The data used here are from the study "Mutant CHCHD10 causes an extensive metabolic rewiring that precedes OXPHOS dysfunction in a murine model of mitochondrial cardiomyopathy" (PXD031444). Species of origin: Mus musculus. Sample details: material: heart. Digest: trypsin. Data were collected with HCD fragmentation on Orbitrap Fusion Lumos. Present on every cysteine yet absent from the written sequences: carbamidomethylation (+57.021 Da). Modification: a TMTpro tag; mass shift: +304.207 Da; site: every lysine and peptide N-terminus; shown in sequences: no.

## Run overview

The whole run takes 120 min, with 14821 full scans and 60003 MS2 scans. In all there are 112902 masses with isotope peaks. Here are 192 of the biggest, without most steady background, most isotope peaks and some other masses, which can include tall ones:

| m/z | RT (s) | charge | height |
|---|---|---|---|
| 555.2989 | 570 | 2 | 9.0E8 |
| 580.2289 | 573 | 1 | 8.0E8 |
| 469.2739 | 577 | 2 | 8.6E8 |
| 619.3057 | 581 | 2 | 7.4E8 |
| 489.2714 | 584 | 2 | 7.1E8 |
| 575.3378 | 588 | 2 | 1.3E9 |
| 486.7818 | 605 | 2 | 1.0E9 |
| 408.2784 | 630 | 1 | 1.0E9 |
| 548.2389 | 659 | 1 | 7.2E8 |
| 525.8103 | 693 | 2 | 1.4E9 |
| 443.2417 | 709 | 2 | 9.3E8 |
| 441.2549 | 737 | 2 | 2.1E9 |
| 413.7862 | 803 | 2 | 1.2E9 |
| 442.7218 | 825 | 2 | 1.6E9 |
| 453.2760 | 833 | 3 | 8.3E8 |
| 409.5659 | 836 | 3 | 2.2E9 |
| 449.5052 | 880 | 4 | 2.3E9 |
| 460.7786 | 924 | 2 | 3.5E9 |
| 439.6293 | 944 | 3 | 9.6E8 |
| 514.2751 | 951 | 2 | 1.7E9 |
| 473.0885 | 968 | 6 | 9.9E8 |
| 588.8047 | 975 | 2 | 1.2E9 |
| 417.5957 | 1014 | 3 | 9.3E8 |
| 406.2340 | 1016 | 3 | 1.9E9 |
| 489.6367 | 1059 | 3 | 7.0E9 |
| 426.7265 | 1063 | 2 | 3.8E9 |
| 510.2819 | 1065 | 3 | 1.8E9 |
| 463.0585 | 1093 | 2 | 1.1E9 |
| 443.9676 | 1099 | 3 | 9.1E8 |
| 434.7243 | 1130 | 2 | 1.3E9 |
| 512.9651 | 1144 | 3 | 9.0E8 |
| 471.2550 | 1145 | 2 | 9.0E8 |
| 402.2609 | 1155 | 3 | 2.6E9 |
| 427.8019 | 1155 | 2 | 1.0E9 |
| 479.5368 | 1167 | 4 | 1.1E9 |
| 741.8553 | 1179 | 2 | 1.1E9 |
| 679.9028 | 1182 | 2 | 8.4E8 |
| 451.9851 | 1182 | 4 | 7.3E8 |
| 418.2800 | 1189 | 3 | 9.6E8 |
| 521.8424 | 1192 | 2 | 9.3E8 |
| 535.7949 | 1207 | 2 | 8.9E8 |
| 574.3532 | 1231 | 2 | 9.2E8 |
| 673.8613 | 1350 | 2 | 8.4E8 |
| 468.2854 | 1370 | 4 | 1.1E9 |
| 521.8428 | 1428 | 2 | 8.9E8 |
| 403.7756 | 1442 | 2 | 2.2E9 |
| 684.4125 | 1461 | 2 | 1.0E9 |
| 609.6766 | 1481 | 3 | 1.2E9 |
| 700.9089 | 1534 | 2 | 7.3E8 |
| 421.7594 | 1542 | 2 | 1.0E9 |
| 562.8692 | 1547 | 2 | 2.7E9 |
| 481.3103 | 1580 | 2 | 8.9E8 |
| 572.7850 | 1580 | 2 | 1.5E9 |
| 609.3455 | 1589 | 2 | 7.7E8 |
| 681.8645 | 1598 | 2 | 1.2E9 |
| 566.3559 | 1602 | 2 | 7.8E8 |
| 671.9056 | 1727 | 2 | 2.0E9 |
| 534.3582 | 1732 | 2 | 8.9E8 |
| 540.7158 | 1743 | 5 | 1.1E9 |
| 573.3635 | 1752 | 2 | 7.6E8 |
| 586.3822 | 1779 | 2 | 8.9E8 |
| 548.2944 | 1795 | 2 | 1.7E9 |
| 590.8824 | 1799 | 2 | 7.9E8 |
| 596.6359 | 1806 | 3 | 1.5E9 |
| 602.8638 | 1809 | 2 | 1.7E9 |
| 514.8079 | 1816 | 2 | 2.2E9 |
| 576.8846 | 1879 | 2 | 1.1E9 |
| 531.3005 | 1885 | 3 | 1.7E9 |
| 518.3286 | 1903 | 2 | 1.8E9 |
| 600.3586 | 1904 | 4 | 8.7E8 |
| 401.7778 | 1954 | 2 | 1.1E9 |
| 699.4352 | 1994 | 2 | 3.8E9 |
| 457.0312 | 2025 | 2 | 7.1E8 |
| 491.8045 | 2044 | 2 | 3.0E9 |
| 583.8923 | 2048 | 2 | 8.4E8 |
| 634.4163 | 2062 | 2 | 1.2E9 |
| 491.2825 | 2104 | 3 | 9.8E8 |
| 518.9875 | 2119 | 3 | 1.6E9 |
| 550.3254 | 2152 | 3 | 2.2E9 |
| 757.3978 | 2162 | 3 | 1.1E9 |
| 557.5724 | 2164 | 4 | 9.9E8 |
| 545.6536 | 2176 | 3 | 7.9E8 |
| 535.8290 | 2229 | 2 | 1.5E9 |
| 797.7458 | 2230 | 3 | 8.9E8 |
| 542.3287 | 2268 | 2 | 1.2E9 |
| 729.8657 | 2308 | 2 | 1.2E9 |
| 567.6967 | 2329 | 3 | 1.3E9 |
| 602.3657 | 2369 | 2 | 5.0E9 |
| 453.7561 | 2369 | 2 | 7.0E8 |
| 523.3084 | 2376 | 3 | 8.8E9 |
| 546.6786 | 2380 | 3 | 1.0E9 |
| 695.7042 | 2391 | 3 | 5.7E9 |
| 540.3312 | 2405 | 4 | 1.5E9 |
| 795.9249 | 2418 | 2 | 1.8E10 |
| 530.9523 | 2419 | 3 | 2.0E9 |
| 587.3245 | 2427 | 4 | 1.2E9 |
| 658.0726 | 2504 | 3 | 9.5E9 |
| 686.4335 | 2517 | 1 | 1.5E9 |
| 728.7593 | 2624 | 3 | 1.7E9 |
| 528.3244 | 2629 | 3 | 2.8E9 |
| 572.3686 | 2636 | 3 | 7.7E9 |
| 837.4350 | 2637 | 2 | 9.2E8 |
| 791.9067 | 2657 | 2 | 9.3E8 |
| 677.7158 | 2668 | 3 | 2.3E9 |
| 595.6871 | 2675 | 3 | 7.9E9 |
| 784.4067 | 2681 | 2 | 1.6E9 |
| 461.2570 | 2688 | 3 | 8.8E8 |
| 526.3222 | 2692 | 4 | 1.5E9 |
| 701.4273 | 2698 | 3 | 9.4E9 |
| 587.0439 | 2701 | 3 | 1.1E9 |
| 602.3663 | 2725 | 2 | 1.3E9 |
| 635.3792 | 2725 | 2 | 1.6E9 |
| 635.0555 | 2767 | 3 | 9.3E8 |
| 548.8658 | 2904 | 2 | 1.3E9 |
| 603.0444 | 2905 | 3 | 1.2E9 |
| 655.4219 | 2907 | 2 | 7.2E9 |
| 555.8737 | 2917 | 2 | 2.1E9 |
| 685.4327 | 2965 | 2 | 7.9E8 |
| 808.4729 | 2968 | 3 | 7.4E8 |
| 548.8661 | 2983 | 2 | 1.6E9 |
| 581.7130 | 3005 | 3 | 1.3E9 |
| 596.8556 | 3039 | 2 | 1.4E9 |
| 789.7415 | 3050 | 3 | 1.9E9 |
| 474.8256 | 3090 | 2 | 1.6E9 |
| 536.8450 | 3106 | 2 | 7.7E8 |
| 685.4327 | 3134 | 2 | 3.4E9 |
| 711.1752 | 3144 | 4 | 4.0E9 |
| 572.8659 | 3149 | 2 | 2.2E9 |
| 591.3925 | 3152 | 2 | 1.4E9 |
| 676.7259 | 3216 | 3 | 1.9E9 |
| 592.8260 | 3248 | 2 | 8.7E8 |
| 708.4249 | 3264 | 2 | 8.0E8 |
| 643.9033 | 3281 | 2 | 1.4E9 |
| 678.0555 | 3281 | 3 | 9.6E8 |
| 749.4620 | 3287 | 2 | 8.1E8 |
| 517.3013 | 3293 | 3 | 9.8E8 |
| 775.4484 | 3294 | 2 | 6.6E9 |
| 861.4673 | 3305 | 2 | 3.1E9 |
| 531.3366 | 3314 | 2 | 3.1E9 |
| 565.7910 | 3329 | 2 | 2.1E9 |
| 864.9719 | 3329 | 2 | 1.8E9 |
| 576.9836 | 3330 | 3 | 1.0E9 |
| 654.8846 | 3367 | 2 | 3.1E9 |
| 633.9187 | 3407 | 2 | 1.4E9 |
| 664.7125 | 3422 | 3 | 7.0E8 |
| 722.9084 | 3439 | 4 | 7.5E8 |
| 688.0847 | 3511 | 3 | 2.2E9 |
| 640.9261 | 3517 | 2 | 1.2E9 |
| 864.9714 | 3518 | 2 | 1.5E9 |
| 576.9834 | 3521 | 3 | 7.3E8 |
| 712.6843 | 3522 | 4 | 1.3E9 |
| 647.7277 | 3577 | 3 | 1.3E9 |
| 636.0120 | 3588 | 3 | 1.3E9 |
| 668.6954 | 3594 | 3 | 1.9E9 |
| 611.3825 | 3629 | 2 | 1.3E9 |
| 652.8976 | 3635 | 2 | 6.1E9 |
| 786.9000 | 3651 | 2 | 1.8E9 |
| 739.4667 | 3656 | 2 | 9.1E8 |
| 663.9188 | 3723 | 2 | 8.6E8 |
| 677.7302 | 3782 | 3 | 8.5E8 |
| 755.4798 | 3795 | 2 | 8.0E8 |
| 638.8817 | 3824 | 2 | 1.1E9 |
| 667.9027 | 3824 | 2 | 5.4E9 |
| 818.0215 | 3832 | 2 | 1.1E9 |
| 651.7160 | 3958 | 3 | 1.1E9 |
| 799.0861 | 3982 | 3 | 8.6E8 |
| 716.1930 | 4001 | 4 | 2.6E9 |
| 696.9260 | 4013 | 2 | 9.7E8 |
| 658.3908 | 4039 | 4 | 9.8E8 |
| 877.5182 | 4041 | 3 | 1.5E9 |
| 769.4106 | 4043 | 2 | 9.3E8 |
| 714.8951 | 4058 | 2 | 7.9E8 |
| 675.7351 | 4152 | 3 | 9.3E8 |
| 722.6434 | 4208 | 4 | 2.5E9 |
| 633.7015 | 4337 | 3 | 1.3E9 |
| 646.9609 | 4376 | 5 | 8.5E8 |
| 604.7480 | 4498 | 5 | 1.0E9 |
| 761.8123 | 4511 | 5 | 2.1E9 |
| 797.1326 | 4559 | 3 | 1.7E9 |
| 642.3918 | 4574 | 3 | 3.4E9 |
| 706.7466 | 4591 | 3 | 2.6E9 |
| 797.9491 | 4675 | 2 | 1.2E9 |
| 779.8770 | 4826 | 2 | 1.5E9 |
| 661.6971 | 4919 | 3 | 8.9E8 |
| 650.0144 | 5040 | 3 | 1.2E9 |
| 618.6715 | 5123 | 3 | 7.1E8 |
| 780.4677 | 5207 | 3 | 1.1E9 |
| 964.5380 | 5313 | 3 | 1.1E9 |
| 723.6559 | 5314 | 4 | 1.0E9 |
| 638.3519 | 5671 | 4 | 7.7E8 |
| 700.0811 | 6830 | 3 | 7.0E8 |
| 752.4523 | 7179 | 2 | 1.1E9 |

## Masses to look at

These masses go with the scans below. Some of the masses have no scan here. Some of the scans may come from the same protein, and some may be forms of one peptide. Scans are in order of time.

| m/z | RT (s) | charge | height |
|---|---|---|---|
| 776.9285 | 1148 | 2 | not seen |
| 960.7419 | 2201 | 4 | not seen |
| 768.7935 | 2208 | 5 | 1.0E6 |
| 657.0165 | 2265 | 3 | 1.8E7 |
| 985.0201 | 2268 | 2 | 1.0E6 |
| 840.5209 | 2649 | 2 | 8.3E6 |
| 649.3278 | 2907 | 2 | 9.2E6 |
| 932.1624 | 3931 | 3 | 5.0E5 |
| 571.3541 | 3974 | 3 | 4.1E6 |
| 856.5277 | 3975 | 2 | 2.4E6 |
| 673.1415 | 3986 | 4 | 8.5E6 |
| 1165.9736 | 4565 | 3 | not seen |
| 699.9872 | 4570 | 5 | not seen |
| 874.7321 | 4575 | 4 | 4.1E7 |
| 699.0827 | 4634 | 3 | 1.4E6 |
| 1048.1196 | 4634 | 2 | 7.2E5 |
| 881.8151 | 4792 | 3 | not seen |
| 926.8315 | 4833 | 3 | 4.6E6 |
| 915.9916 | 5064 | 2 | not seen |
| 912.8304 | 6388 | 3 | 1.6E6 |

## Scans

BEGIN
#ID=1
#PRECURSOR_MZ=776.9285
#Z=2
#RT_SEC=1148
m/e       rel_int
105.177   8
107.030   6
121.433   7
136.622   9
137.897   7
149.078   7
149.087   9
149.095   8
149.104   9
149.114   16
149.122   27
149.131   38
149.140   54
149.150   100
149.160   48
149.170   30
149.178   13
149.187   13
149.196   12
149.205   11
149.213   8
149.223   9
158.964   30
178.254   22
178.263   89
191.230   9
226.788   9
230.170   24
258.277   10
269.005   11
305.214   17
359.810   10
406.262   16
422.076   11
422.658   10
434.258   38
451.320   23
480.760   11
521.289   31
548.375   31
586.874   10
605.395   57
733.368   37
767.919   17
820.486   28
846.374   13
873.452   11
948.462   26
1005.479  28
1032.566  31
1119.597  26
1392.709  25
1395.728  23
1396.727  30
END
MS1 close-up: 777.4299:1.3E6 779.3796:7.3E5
Top hit: ESPDTNGPK (0.99)
Source protein: A-kinase anchor protein 12 (Akap12, Q9WTQ5)
Peak assignments: 305.214 [intact tag], 406.262 [a1], 434.258 [b1], 451.320 [y1], 521.289 [b2], 548.375 [y2], 605.395 [y3], 733.368 [b4], 767.919 [precursor-H2O^2+], 820.486 [y5], 948.462 [b6], 1005.479 [b7], 1032.566 [y7], 1119.597 [y8]

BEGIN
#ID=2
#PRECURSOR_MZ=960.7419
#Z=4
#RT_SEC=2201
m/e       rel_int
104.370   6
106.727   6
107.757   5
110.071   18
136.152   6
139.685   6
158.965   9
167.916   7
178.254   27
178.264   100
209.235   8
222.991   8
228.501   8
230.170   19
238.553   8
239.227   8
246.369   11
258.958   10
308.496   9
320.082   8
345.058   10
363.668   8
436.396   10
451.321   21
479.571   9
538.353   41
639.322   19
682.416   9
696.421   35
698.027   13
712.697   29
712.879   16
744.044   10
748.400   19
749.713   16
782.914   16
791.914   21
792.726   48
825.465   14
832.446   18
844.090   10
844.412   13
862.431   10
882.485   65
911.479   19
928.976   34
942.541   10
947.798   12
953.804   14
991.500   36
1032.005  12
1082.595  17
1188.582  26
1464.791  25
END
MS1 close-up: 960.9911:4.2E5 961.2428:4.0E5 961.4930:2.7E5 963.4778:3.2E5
Top hit: KDEGEGAEASVGAGDHQEPGVETVGESASK (0.90)
Source protein: A-kinase anchor protein 12 (Akap12, Q9WTQ5)
Peak assignments: 110.071 [H immonium], 451.321 [y1], 538.353 [y2], 696.421 [y4], 712.879 [b8^2+], 748.400 [b9^2+], 749.713 [b17^3+], 782.914 [b10-H2O^2+], 791.914 [b10^2+], 792.726 [b18^3+], 825.465 [y5], 832.446 [b11-H2O^2+], 844.090 [b20^3+], 882.485 [y6], 953.804 [b23^3+], 991.500 [b15^2+], 1082.595 [y8], 1188.582 [b18^2+], 1464.791 [y12]

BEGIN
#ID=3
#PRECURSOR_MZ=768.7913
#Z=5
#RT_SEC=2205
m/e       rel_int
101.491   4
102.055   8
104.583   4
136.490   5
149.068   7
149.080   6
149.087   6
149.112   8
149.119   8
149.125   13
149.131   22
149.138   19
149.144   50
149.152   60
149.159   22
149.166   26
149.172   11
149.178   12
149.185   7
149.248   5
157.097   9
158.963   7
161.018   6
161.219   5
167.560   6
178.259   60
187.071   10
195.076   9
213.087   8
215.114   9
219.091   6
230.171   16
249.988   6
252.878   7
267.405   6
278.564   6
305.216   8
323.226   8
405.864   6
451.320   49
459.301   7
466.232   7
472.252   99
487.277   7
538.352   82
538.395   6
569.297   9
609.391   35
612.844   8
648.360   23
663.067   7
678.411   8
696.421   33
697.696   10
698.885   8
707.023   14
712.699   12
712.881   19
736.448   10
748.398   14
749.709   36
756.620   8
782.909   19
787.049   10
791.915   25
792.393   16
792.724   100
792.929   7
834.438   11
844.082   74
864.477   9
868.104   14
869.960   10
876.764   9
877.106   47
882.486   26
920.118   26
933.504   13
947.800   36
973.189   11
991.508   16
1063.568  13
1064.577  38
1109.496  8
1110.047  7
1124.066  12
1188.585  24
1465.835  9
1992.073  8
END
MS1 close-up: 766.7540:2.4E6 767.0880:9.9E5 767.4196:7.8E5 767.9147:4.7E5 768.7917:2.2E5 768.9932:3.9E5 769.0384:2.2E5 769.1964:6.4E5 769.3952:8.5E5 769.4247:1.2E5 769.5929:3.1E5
The same neutral mass as scan 2, in a different charge state and at about the same time. Recurring here: that scan's b17^3+, b18^2+, b18^3+, b20^3+, y1, y2, y4 and y6.
Top hit: KDEGEGAEASVGAGDHQEPGVETVGESASK (0.99)
Source protein: A-kinase anchor protein 12 (Akap12, Q9WTQ5)
Peak assignments: 102.055 [E immonium], 157.097 [internal VG], 187.071 [internal EG], 305.216 [intact tag], 451.320 [y1], 538.352 [y2], 609.391 [y3], 612.844 [b6^2+], 648.360 [b7^2+], 678.411 [y4-H2O], 696.421 [y4], 707.023 [b16^3+], 712.881 [b8^2+], 748.398 [b9^2+], 749.709 [b17^3+], 782.909 [b10-H2O^2+], 791.915 [b10^2+], 792.724 [b18^3+], 844.082 [b20^3+], 864.477 [y6-H2O], 869.960 [b12^2+], 877.106 [b21^3+], 882.486 [y6], 920.118 [b22^3+], 991.508 [b15^2+], 1124.066 [b17^2+], 1188.585 [b18^2+]

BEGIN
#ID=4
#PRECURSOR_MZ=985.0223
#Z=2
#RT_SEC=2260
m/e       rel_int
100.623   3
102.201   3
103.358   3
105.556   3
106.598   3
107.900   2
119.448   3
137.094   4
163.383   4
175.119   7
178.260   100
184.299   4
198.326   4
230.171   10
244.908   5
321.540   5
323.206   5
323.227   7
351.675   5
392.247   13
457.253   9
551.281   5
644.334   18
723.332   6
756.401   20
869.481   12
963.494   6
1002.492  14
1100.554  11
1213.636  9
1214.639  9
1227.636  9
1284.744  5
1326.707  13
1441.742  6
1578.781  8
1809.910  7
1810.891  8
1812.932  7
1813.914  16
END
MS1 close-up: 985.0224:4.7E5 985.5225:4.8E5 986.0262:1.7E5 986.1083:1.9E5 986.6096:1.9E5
Top hit: SHDVEEVLPTTPANR (0.90)
Source protein: Alpha-sarcoglycan (Sgca, P82350)
Peak assignments: 175.119 [y1], 392.247 [b1], 457.253 [y4], 644.334 [b3], 756.401 [y7], 869.481 [y8], 1100.554 [b7], 1213.636 [b8], 1214.639 [b8 M+1]

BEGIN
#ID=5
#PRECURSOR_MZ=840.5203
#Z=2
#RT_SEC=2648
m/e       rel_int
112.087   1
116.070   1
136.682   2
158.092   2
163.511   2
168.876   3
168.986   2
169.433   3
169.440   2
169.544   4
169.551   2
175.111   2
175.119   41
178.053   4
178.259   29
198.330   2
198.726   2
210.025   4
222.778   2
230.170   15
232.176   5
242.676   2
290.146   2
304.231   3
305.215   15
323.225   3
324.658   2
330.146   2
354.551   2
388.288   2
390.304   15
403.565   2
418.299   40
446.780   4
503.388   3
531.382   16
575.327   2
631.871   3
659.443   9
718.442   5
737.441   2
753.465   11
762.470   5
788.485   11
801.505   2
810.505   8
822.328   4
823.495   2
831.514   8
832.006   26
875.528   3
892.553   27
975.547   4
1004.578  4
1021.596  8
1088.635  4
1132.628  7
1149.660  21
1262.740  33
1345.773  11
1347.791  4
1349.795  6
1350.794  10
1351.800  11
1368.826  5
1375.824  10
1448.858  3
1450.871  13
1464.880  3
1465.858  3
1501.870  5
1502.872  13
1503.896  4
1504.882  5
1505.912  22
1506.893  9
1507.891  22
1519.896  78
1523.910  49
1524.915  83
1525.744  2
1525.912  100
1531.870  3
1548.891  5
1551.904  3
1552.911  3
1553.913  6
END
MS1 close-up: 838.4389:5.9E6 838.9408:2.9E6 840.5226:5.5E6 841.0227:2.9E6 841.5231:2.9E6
Top hit: LIQEGKLDR (0.99)
Source protein: NADH dehydrogenase [ubiquinone] 1 beta subcomplex subunit 4 (Ndufb4, Q9CQC7)
Peak assignments: 112.087 [R-NH3 immonium], 158.092 [y1-NH3], 175.119 [y1], 290.146 [y2], 305.215 [intact tag], 390.304 [a1], 418.299 [b1], 446.780 [y5^2+], 503.388 [a2], 531.382 [b2], 575.327 [y7^2+], 631.871 [y8^2+], 659.443 [b3], 718.442 [internal GKLD], 753.465 [b8^2+], 788.485 [b4], 831.514 [precursor-H2O^2+], 832.006 [precursor-NH3^2+], 875.528 [y5-NH3], 892.553 [y5], 1004.578 [y6-NH3], 1021.596 [y6], 1132.628 [y7-NH3], 1149.660 [y7], 1262.740 [y8], 1505.912 [b8]

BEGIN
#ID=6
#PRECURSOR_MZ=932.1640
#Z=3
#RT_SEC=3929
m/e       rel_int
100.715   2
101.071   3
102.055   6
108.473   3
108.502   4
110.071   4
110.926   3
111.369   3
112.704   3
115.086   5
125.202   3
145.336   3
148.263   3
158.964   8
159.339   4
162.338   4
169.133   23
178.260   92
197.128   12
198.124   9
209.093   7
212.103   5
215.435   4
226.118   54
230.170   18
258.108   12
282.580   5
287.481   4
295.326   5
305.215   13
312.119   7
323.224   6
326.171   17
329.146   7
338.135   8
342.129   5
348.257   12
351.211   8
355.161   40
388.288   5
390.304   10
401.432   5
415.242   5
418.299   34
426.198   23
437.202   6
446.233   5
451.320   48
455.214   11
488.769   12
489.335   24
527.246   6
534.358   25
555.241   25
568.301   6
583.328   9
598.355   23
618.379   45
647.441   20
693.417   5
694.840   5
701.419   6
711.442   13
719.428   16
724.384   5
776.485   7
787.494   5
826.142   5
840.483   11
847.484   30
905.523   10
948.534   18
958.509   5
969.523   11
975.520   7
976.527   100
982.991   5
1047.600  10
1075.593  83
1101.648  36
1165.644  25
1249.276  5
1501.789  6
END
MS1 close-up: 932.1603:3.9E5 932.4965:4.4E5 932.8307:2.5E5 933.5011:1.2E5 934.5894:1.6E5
Top hit: LAETQEVPQEAEPVEELM(+15.99)K (0.99)
Source protein: A-kinase anchor protein 12 (Akap12, Q9WTQ5)
Peak assignments: 101.071 [Q immonium], 102.055 [E immonium], 169.133 [internal VP-CO], 197.128 [internal VP], 198.124 [internal PQ-CO], 226.118 [internal PQ], 258.108 [internal QE], 305.215 [intact tag], 326.171 [internal EVP], 329.146 [internal QEA], 355.161 [internal PQE], 390.304 [a1], 418.299 [b1], 426.198 [internal PQEA], 451.320 [y1], 455.214 [internal EPVE], 489.335 [b2], 534.358 [y2-CH4SO], 555.241 [internal PQEAE], 568.301 [internal PVEEL], 583.328 [y7^2+], 598.355 [y2], 618.379 [b3], 647.441 [y3-CH4SO], 701.419 [b4-H2O], 711.442 [y3], 719.428 [b4], 776.485 [y4-CH4SO], 840.483 [y4], 847.484 [b5], 905.523 [y5-CH4SO], 948.534 [a6], 958.509 [b6-H2O], 969.523 [y5], 976.527 [b6], 1047.600 [a7], 1075.593 [b7], 1101.648 [y7-CH4SO], 1165.644 [y7]

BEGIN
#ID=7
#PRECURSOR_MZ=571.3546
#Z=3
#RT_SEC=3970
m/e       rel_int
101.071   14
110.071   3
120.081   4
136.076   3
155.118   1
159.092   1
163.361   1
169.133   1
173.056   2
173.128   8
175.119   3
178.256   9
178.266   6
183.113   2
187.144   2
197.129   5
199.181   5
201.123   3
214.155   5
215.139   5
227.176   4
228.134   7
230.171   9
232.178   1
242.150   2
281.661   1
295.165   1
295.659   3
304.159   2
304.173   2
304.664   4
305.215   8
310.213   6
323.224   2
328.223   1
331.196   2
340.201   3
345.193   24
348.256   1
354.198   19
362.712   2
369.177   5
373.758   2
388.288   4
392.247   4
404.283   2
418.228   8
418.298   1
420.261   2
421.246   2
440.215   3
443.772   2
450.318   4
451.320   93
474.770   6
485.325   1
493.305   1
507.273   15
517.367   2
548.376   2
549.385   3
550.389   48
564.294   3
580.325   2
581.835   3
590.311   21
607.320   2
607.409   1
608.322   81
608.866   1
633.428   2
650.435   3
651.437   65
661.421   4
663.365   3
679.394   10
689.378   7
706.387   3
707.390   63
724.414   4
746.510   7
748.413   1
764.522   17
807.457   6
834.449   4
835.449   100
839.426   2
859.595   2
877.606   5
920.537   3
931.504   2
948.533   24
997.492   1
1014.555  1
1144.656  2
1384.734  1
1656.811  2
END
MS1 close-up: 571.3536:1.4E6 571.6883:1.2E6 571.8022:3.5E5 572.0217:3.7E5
Top hit: SDTVQLLTVK (0.99)
Source protein: A-kinase anchor protein 12 (Akap12, Q9WTQ5)
Peak assignments: 101.071 [Q immonium], 173.128 [internal TV-CO], 183.113 [internal TV-H2O], 187.144 [internal LT-CO], 197.129 [internal LT-H2O], 199.181 [internal LL-CO], 201.123 [internal TV], 214.155 [internal QL-CO], 215.139 [internal LT], 227.176 [internal LL], 228.134 [internal VQ], 242.150 [internal QL], 305.215 [intact tag], 310.213 [internal LLT-H2O], 328.223 [internal LLT], 373.758 [y4-H2O^2+], 392.247 [b1], 451.320 [y1], 507.273 [b2], 550.389 [y2], 580.325 [a3], 590.311 [b3-H2O], 608.322 [b3], 633.428 [y3-H2O], 651.437 [y3], 679.394 [a4], 689.378 [b4-H2O], 707.390 [b4], 746.510 [y4-H2O], 764.522 [y4], 807.457 [a5], 835.449 [b5], 859.595 [y5-H2O], 877.606 [y5], 920.537 [a6], 931.504 [b6-NH3], 948.533 [b6], 1144.656 [b8-H2O]

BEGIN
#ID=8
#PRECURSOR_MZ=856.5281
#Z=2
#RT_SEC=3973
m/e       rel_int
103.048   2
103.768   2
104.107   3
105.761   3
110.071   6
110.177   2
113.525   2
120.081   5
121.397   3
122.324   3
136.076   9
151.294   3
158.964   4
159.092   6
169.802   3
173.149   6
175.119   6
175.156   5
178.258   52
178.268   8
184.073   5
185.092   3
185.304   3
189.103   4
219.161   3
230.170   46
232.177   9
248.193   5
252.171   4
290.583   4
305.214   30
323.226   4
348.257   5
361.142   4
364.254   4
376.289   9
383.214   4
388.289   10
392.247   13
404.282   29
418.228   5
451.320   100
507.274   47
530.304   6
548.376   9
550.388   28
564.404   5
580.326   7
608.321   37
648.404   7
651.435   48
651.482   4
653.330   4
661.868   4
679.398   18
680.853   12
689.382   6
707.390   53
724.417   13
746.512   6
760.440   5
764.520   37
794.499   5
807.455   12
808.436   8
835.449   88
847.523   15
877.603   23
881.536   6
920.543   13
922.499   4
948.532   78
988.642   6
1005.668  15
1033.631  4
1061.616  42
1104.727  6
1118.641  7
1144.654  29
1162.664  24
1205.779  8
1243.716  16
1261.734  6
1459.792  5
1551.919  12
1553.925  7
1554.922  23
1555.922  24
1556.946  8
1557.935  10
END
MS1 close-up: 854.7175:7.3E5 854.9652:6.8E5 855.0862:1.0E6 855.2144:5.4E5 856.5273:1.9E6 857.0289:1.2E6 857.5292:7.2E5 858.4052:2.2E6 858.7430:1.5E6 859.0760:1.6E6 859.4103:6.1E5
The same neutral mass as scan 7, at another charge and at about the same time. The peaks in common include scan 7's b4, b5, b6, y1, y2, y3, y4 and y5.
Top hit: SDTVQLLTVK (0.99)
Source protein: A-kinase anchor protein 12 (Akap12, Q9WTQ5)
Peak assignments: 305.214 [intact tag], 364.254 [a1], 392.247 [b1], 451.320 [y1], 507.274 [b2], 550.388 [y2], 580.326 [a3], 608.321 [b3], 651.435 [y3], 679.398 [a4], 689.382 [b4-H2O], 707.390 [b4], 746.512 [y4-H2O], 764.520 [y4], 807.455 [a5], 835.449 [b5], 847.523 [precursor-H2O^2+], 877.603 [y5], 920.543 [a6], 948.532 [b6], 988.642 [y6-NH3], 1005.668 [y6], 1061.616 [b7], 1104.727 [y7], 1144.654 [b8-H2O], 1162.664 [b8], 1205.779 [y8], 1243.716 [b9-H2O], 1261.734 [b9]

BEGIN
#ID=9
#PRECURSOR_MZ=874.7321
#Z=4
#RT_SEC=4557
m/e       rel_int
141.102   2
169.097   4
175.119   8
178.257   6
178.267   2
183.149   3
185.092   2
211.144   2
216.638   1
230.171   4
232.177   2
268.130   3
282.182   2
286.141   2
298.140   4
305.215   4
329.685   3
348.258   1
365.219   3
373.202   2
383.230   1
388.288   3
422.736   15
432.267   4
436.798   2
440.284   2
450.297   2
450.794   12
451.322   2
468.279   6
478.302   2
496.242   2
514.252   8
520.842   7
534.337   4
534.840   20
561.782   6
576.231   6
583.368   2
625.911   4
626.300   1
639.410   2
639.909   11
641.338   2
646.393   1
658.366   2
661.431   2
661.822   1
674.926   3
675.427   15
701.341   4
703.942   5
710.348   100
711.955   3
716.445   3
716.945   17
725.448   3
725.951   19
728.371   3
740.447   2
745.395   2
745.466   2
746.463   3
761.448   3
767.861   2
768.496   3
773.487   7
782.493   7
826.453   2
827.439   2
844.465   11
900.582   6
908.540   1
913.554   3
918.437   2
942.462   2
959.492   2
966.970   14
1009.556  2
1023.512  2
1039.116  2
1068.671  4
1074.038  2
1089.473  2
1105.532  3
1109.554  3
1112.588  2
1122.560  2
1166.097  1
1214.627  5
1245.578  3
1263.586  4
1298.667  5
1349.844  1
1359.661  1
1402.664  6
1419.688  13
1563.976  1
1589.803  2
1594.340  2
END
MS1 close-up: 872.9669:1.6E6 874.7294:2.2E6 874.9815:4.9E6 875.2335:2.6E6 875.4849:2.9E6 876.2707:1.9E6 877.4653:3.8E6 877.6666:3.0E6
Top hit: YKPAPLATLPSTLDPAEYDVSPETRR (0.99)
Source protein: NADH dehydrogenase [ubiquinone] 1 beta subcomplex subunit 4 (Ndufb4, Q9CQC7)
Peak assignments: 141.102 [internal PA-CO], 169.097 [internal PA], 175.119 [y1], 183.149 [internal PL-CO], 185.092 [internal PS], 211.144 [internal PL], 216.638 [y3^2+], 268.130 [internal PST-H2O], 282.182 [internal APL], 286.141 [internal PST], 298.140 [internal PAE], 305.215 [intact tag], 329.685 [y5^2+], 373.202 [y6^2+], 383.230 [internal PLAT], 422.736 [y7^2+], 432.267 [y3], 440.284 [a1], 450.794 [b2^2+], 468.279 [b1], 514.252 [internal PSTLD], 534.840 [b4^2+], 561.782 [y9^2+], 576.231 [internal PAEYD], 583.368 [b5^2+], 626.300 [y10^2+], 639.909 [b6^2+], 641.338 [y5-NH3], 658.366 [y5], 661.822 [y11^2+], 675.427 [b7^2+], 701.341 [y12-H2O^2+], 710.348 [y12^2+], 716.945 [b8-H2O^2+], 725.951 [b8^2+], 728.371 [y6-NH3], 745.395 [y6], 767.861 [y13^2+], 773.487 [b9-H2O^2+], 782.493 [b9^2+], 826.453 [y7-H2O], 827.439 [y7-NH3], 844.465 [y7], 900.582 [b2], 918.437 [y16^2+], 942.462 [y8-NH3], 959.492 [y8], 966.970 [y17^2+], 1023.512 [y18^2+], 1039.116 [b14^2+], 1068.671 [b4], 1074.038 [y19^2+], 1105.532 [y9-NH3], 1109.554 [y20^2+], 1122.560 [y9], 1166.097 [y21^2+], 1214.627 [y22^2+], 1298.667 [y24^2+], 1349.844 [b7], 1402.664 [y12-NH3], 1419.688 [y12], 1563.976 [b9]

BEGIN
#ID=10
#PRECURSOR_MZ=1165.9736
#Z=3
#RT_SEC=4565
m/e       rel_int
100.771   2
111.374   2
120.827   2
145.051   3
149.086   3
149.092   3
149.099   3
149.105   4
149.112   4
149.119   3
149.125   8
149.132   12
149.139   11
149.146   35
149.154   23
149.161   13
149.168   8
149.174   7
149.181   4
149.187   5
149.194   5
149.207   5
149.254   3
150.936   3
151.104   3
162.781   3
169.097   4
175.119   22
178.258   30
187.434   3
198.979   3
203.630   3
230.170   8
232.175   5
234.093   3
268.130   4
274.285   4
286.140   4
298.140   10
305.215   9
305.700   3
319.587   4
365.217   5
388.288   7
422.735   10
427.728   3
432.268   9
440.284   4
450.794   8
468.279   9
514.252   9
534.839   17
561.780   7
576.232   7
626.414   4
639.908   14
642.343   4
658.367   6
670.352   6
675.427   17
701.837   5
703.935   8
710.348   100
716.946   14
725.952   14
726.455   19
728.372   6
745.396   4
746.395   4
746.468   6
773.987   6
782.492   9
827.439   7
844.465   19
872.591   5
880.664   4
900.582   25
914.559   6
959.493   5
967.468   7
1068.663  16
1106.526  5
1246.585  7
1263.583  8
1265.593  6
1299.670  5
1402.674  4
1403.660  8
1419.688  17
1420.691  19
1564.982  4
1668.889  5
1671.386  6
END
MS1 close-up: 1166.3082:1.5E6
Same neutral mass as scan 9, at another charge and at about the same time. The peaks in common include scan 9's y5, y6, y7, y7^2+, y8, y9^2+, y12 and y12^2+.
Top hit: YKPAPLATLPSTLDPAEYDVSPETRR (0.99)
Source protein: NADH dehydrogenase [ubiquinone] 1 beta subcomplex subunit 4 (Ndufb4, Q9CQC7)
Peak assignments: 169.097 [internal PA], 175.119 [y1], 268.130 [internal PST-H2O], 286.140 [internal PST], 298.140 [internal PAE], 305.215 [intact tag], 422.735 [y7^2+], 432.268 [y3], 440.284 [a1], 450.794 [b2^2+], 468.279 [b1], 514.252 [internal PSTLD], 534.839 [b4^2+], 561.780 [y9^2+], 576.232 [internal PAEYD], 639.908 [b6^2+], 658.367 [y5], 675.427 [b7^2+], 701.837 [y12-NH3^2+], 710.348 [y12^2+], 716.946 [b8-H2O^2+], 725.952 [b8^2+], 726.455 [b8^2+ M+1], 728.372 [y6-NH3], 745.396 [y6], 773.987 [b9-NH3^2+], 782.492 [b9^2+], 827.439 [y7-NH3], 844.465 [y7], 872.591 [a2], 900.582 [b2], 959.493 [y8], 1068.663 [b4], 1402.674 [y12-NH3], 1419.688 [y12], 1420.691 [y12 M+1]

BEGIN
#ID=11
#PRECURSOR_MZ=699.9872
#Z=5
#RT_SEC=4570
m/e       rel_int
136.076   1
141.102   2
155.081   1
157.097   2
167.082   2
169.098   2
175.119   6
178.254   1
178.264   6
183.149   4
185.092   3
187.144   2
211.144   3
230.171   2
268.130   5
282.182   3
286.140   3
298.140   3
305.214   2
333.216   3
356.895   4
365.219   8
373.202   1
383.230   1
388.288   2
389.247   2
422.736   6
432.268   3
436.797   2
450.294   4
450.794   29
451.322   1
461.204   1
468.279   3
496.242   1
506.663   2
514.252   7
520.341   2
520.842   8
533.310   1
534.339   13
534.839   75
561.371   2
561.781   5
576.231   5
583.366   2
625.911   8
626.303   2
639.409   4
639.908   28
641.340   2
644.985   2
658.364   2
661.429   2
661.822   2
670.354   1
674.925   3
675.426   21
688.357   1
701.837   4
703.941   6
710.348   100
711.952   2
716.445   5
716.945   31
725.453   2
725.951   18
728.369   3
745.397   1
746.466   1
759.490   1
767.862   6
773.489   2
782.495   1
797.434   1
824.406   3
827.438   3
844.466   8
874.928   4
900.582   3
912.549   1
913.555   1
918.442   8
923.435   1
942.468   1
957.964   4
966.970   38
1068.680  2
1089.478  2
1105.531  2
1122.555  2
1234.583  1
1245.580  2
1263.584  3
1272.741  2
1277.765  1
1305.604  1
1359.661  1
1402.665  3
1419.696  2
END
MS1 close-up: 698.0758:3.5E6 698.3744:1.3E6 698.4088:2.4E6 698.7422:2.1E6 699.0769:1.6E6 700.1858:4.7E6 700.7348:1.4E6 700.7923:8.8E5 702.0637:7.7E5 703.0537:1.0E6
Same neutral mass as scan 9, at another charge and at about the same time. Shared peaks include that scan's y9^2+, y10^2+, y11^2+, y12, y12^2+, y13^2+, y16^2+ and y17^2+.
Top hit: YKPAPLATLPSTLDPAEYDVSPETRR (0.99)
Source protein: NADH dehydrogenase [ubiquinone] 1 beta subcomplex subunit 4 (Ndufb4, Q9CQC7)
Peak assignments: 136.076 [Y immonium], 141.102 [internal PA-CO], 157.097 [internal PS-CO], 167.082 [internal PS-H2O], 169.098 [internal PA], 175.119 [y1], 183.149 [internal PL-CO], 185.092 [internal PS], 211.144 [internal PL], 268.130 [internal PST-H2O], 282.182 [internal APL], 286.140 [internal PST], 298.140 [internal PAE], 305.214 [intact tag], 373.202 [y6^2+], 383.230 [internal PLAT], 422.736 [y7^2+], 432.268 [y3], 450.794 [b2^2+], 461.204 [internal PAEY], 468.279 [b1], 514.252 [internal PSTLD], 534.839 [b4^2+], 561.781 [y9^2+], 576.231 [internal PAEYD], 583.366 [b5^2+], 626.303 [y10^2+], 639.908 [b6^2+], 641.340 [y5-NH3], 644.985 [y17^3+], 658.364 [y5], 661.822 [y11^2+], 675.426 [b7^2+], 701.837 [y12-NH3^2+], 710.348 [y12^2+], 716.945 [b8-H2O^2+], 725.951 [b8^2+], 728.369 [y6-NH3], 745.397 [y6], 767.862 [y13^2+], 773.489 [b9-H2O^2+], 782.495 [b9^2+], 824.406 [y14^2+], 827.438 [y7-NH3], 844.466 [y7], 874.928 [y15^2+], 900.582 [b2], 918.442 [y16^2+], 942.468 [y8-NH3], 957.964 [y17-H2O^2+], 966.970 [y17^2+], 1068.680 [b4], 1105.531 [y9-NH3], 1122.555 [y9], 1234.583 [y10-NH3], 1305.604 [y11-NH3], 1402.665 [y12-NH3], 1419.696 [y12]

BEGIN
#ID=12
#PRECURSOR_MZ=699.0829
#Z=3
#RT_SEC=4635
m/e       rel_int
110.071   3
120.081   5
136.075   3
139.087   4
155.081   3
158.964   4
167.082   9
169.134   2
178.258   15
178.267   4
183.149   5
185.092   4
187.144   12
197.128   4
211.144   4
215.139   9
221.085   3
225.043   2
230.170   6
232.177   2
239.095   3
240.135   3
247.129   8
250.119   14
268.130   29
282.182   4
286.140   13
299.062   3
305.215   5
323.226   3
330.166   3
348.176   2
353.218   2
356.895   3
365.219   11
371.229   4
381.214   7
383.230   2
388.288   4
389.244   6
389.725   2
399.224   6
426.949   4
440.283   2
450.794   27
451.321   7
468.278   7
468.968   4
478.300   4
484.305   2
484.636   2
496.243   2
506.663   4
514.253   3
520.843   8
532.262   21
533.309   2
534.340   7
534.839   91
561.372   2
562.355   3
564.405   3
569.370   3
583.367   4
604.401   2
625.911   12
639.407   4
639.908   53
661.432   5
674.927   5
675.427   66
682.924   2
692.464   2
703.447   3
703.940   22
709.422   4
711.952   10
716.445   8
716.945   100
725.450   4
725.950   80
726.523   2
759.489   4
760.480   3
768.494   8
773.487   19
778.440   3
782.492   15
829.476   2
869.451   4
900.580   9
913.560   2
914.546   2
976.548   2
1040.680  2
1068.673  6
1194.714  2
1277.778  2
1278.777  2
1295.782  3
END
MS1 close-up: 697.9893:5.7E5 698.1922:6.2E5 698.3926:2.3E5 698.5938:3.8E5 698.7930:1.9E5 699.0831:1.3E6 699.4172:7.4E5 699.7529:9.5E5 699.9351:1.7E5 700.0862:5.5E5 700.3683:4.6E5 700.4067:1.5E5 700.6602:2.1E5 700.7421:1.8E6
Compared with scan 10, this peptide measures about 1400.67 Da lighter. Recurring here: scan 10's b2, b2^2+, b4, b4^2+, b6^2+, b7^2+, b8^2+ and b9^2+.
Top hit: YKPAPLATLPSTLD (0.99)
Source protein: NADH dehydrogenase [ubiquinone] 1 beta subcomplex subunit 4 (Ndufb4, Q9CQC7)
Peak assignments: 136.075 [Y immonium], 167.082 [internal PS-H2O], 183.149 [internal PL-CO], 185.092 [internal PS], 187.144 [internal TL-CO], 197.128 [internal TL-H2O], 211.144 [internal PL], 215.139 [internal TL], 247.129 [y2], 268.130 [internal PST-H2O], 282.182 [internal APL], 286.140 [internal PST], 305.215 [intact tag], 330.166 [y3-H2O], 348.176 [y3], 353.218 [internal APLA], 383.230 [internal PLAT], 399.224 [y12^3+], 440.283 [a1], 450.794 [b2^2+], 468.278 [b1], 514.253 [y5-H2O], 532.262 [y5], 534.839 [b4^2+], 583.367 [b5^2+], 639.908 [b6^2+], 675.427 [b7^2+], 716.945 [b8-H2O^2+], 725.950 [b8^2+], 773.487 [b9-H2O^2+], 782.492 [b9^2+], 900.580 [b2], 1040.680 [a4], 1068.673 [b4]

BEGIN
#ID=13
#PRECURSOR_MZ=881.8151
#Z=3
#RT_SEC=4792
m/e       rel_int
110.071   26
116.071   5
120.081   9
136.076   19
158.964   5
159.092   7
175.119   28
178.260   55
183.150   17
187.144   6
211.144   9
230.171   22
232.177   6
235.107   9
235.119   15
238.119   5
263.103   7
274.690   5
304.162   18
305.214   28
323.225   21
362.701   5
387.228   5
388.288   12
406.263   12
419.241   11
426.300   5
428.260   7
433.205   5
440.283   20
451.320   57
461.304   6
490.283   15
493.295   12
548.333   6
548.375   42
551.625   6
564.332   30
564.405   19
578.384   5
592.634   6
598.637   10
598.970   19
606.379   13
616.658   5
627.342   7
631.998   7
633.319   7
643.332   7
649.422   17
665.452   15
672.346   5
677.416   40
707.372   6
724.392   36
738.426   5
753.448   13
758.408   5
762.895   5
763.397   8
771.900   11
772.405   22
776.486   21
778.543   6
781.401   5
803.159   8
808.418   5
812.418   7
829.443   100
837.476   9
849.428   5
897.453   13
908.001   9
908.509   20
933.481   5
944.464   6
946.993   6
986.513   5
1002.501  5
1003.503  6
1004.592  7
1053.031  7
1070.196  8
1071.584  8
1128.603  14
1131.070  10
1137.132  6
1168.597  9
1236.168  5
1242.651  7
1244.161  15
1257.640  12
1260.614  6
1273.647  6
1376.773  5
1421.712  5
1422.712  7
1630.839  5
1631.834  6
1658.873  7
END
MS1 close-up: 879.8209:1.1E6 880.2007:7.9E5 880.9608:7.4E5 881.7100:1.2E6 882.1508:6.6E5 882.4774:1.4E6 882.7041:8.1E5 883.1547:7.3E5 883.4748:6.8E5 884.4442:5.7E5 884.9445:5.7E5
Top hit: TSIFWNDVKDPVSIEER (0.99)
Source protein: Eukaryotic translation initiation factor 3 subunit B (Eif3b, Q8JZQ9)
Peak assignments: 120.081 [F immonium], 159.092 [W immonium], 175.119 [y1], 304.162 [y2], 305.214 [intact tag], 406.263 [b1], 433.205 [y3], 493.295 [b2], 578.384 [a3], 606.379 [b3], 633.319 [y5], 738.426 [y10^2+], 753.448 [b4], 812.418 [y7-NH3], 829.443 [y7], 908.001 [b10^2+], 944.464 [y8], 1168.597 [b7], 1376.773 [y9]

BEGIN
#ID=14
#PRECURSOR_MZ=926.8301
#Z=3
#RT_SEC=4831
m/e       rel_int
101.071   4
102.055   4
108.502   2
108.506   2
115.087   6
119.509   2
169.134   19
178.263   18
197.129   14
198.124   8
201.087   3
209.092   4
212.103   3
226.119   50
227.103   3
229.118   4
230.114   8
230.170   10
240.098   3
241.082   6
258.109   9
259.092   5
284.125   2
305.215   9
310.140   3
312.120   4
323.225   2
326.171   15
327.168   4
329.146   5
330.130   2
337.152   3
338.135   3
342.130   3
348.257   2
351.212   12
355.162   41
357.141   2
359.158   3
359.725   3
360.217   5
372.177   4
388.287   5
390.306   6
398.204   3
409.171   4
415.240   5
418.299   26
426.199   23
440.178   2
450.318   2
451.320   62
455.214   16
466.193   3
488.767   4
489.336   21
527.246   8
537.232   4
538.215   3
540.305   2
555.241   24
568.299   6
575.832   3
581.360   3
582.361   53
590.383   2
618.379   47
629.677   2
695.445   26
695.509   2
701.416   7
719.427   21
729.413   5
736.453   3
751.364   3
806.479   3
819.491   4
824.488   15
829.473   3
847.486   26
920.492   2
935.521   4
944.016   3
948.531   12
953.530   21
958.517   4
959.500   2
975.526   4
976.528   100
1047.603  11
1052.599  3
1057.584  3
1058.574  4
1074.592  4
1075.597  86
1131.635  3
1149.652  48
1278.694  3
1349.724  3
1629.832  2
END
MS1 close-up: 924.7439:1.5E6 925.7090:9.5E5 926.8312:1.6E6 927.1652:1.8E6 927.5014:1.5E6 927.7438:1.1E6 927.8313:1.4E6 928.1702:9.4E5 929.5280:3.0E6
Compared with scan 6, the neutral mass is about 16.00 Da lighter. Shared peaks include scan 6's b1, b2, b3, b4, b5, b6, b7 and y1. Moved by the same mass: that scan's y2 to 582.361, y3 to 695.445, y4 to 824.488, y5 to 953.530, y7 to 1149.652.
Top hit: LAETQEVPQEAEPVEELMK (0.99)
Source protein: A-kinase anchor protein 12 (Akap12, Q9WTQ5)
Peak assignments: 101.071 [Q immonium], 102.055 [E immonium], 169.134 [internal VP-CO], 197.129 [internal VP], 198.124 [internal PQ-CO], 201.087 [internal AE], 209.092 [internal EP-H2O], 212.103 [internal TQ-H2O], 226.119 [internal PQ], 227.103 [internal EP], 229.118 [internal EV], 230.114 [internal TQ], 240.098 [internal QE-H2O], 241.082 [internal EE-H2O], 258.109 [internal QE], 259.092 [internal EE], 305.215 [intact tag], 312.120 [internal EAE-H2O], 326.171 [internal EVP], 329.146 [internal QEA], 330.130 [internal EAE], 337.152 [internal PQE-H2O], 355.162 [internal PQE], 359.158 [internal ETQ], 372.177 [internal EEL], 390.306 [a1], 418.299 [b1], 426.199 [internal PQEA], 451.320 [y1], 455.214 [internal EPVE], 489.336 [b2], 555.241 [internal PQEAE], 568.299 [internal PVEEL], 582.361 [y2], 590.383 [a3], 618.379 [b3], 695.445 [y3], 701.416 [b4-H2O], 719.427 [b4], 806.479 [y4-H2O], 819.491 [a5], 824.488 [y4], 829.473 [b5-H2O], 847.486 [b5], 935.521 [y5-H2O], 948.531 [a6], 953.530 [y5], 958.517 [b6-H2O], 959.500 [b6-NH3], 976.528 [b6], 1047.603 [a7], 1052.599 [y6], 1057.584 [b7-H2O], 1058.574 [b7-NH3], 1075.597 [b7], 1131.635 [y7-H2O], 1149.652 [y7], 1278.694 [y8], 1349.724 [y9], 1629.832 [b12]

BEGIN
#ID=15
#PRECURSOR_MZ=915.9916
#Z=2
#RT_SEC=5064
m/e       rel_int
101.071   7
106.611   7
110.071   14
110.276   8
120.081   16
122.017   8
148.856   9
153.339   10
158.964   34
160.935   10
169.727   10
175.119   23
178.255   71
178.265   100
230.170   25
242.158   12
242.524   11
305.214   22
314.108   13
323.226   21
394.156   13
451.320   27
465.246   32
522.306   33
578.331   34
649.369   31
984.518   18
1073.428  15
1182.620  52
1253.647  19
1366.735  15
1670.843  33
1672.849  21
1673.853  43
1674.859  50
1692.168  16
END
Top hit: CLAPTYLGEFSLR (0.99)
Source protein: Deoxyhypusine synthase (Dhps, Q3TXU5)
Peak assignments: 120.081 [F immonium], 175.119 [y1], 305.214 [intact tag], 465.246 [b1], 522.306 [y4], 578.331 [b2], 649.369 [b3], 984.518 [y8], 1182.620 [y10], 1253.647 [y11], 1366.735 [y12]

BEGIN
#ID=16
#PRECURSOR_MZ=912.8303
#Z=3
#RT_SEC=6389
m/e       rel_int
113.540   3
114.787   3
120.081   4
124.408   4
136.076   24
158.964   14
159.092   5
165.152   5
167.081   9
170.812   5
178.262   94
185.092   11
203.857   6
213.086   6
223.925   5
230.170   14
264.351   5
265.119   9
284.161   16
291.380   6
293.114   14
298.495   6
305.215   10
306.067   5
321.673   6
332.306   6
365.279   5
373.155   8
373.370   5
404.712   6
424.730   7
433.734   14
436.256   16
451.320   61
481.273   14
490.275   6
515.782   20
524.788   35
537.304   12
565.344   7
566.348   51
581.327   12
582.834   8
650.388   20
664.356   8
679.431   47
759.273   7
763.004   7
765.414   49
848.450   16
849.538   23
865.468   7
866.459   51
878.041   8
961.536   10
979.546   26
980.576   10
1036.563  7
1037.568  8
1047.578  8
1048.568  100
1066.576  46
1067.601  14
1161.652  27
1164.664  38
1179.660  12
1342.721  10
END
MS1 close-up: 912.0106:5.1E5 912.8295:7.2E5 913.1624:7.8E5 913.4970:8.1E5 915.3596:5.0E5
Top hit: MTLDTLSIYETPSMGLLDK (0.99)
Source protein: Eukaryotic translation initiation factor 3 subunit B (Eif3b, Q8JZQ9)
Peak assignments: 136.076 [Y immonium], 167.081 [internal PS-H2O], 185.092 [internal PS], 265.119 [internal YE-CO], 293.114 [internal YE], 305.215 [intact tag], 373.155 [internal PSMG], 436.256 [b1], 451.320 [y1], 537.304 [b2], 566.348 [y2], 582.834 [y8^2+], 650.388 [b3], 679.431 [y3], 765.414 [b4], 848.450 [b5-H2O], 849.538 [y5], 866.459 [b5], 961.536 [b6-H2O], 979.546 [b6], 980.576 [y6], 1048.568 [b7-H2O], 1066.576 [b7], 1067.601 [y7], 1161.652 [b8-H2O], 1164.664 [y8], 1179.660 [b8], 1342.721 [b9]

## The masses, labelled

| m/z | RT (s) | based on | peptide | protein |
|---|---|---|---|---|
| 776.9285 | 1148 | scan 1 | ESPDTNGPK | Akap12 |
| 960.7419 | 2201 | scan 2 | KDEGEGAEASVGAGDHQEPGVETVGESASK | Akap12 |
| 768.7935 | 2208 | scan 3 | KDEGEGAEASVGAGDHQEPGVETVGESASK | Akap12 |
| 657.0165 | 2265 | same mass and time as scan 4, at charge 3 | SHDVEEVLPTTPANR | Sgca |
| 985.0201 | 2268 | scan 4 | SHDVEEVLPTTPANR | Sgca |
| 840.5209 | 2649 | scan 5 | LIQEGKLDR | Ndufb4 |
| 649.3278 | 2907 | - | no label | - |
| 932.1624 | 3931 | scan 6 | LAETQEVPQEAEPVEELM(+15.99)K | Akap12 |
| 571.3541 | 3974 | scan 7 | SDTVQLLTVK | Akap12 |
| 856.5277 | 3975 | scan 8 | SDTVQLLTVK | Akap12 |
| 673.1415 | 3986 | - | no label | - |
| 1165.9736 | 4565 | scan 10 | YKPAPLATLPSTLDPAEYDVSPETRR | Ndufb4 |
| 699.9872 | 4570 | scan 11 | YKPAPLATLPSTLDPAEYDVSPETRR | Ndufb4 |
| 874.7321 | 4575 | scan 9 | YKPAPLATLPSTLDPAEYDVSPETRR | Ndufb4 |
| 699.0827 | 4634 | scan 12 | YKPAPLATLPSTLD | Ndufb4 |
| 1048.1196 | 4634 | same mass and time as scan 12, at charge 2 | YKPAPLATLPSTLD | Ndufb4 |
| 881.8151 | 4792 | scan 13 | TSIFWNDVKDPVSIEER | Eif3b |
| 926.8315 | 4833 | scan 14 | LAETQEVPQEAEPVEELMK | Akap12 |
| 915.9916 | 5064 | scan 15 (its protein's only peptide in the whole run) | CLAPTYLGEFSLR | Dhps (rests on one peptide) |
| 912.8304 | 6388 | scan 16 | MTLDTLSIYETPSMGLLDK | Eif3b |

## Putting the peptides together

- Scans 1, 2, 3, 6, 7, 8 and 14: 4 peptides of A-kinase anchor protein 12 (Akap12, Q9WTQ5). These scans cover residues 175-214, 431-449 and 1644-1652 of its 1684 residues.
- Scans 5, 9, 10, 11 and 12: 3 peptides of NADH dehydrogenase [ubiquinone] 1 beta subcomplex subunit 4 (Ndufb4, Q9CQC7). These scans cover residues 6-31 and 115-123 of its 129 residues.
- Scans 13 and 16: 2 peptides of Eukaryotic translation initiation factor 3 subunit B (Eif3b, Q8JZQ9). These scans cover residues 305-321 and 430-448 of its 803 residues.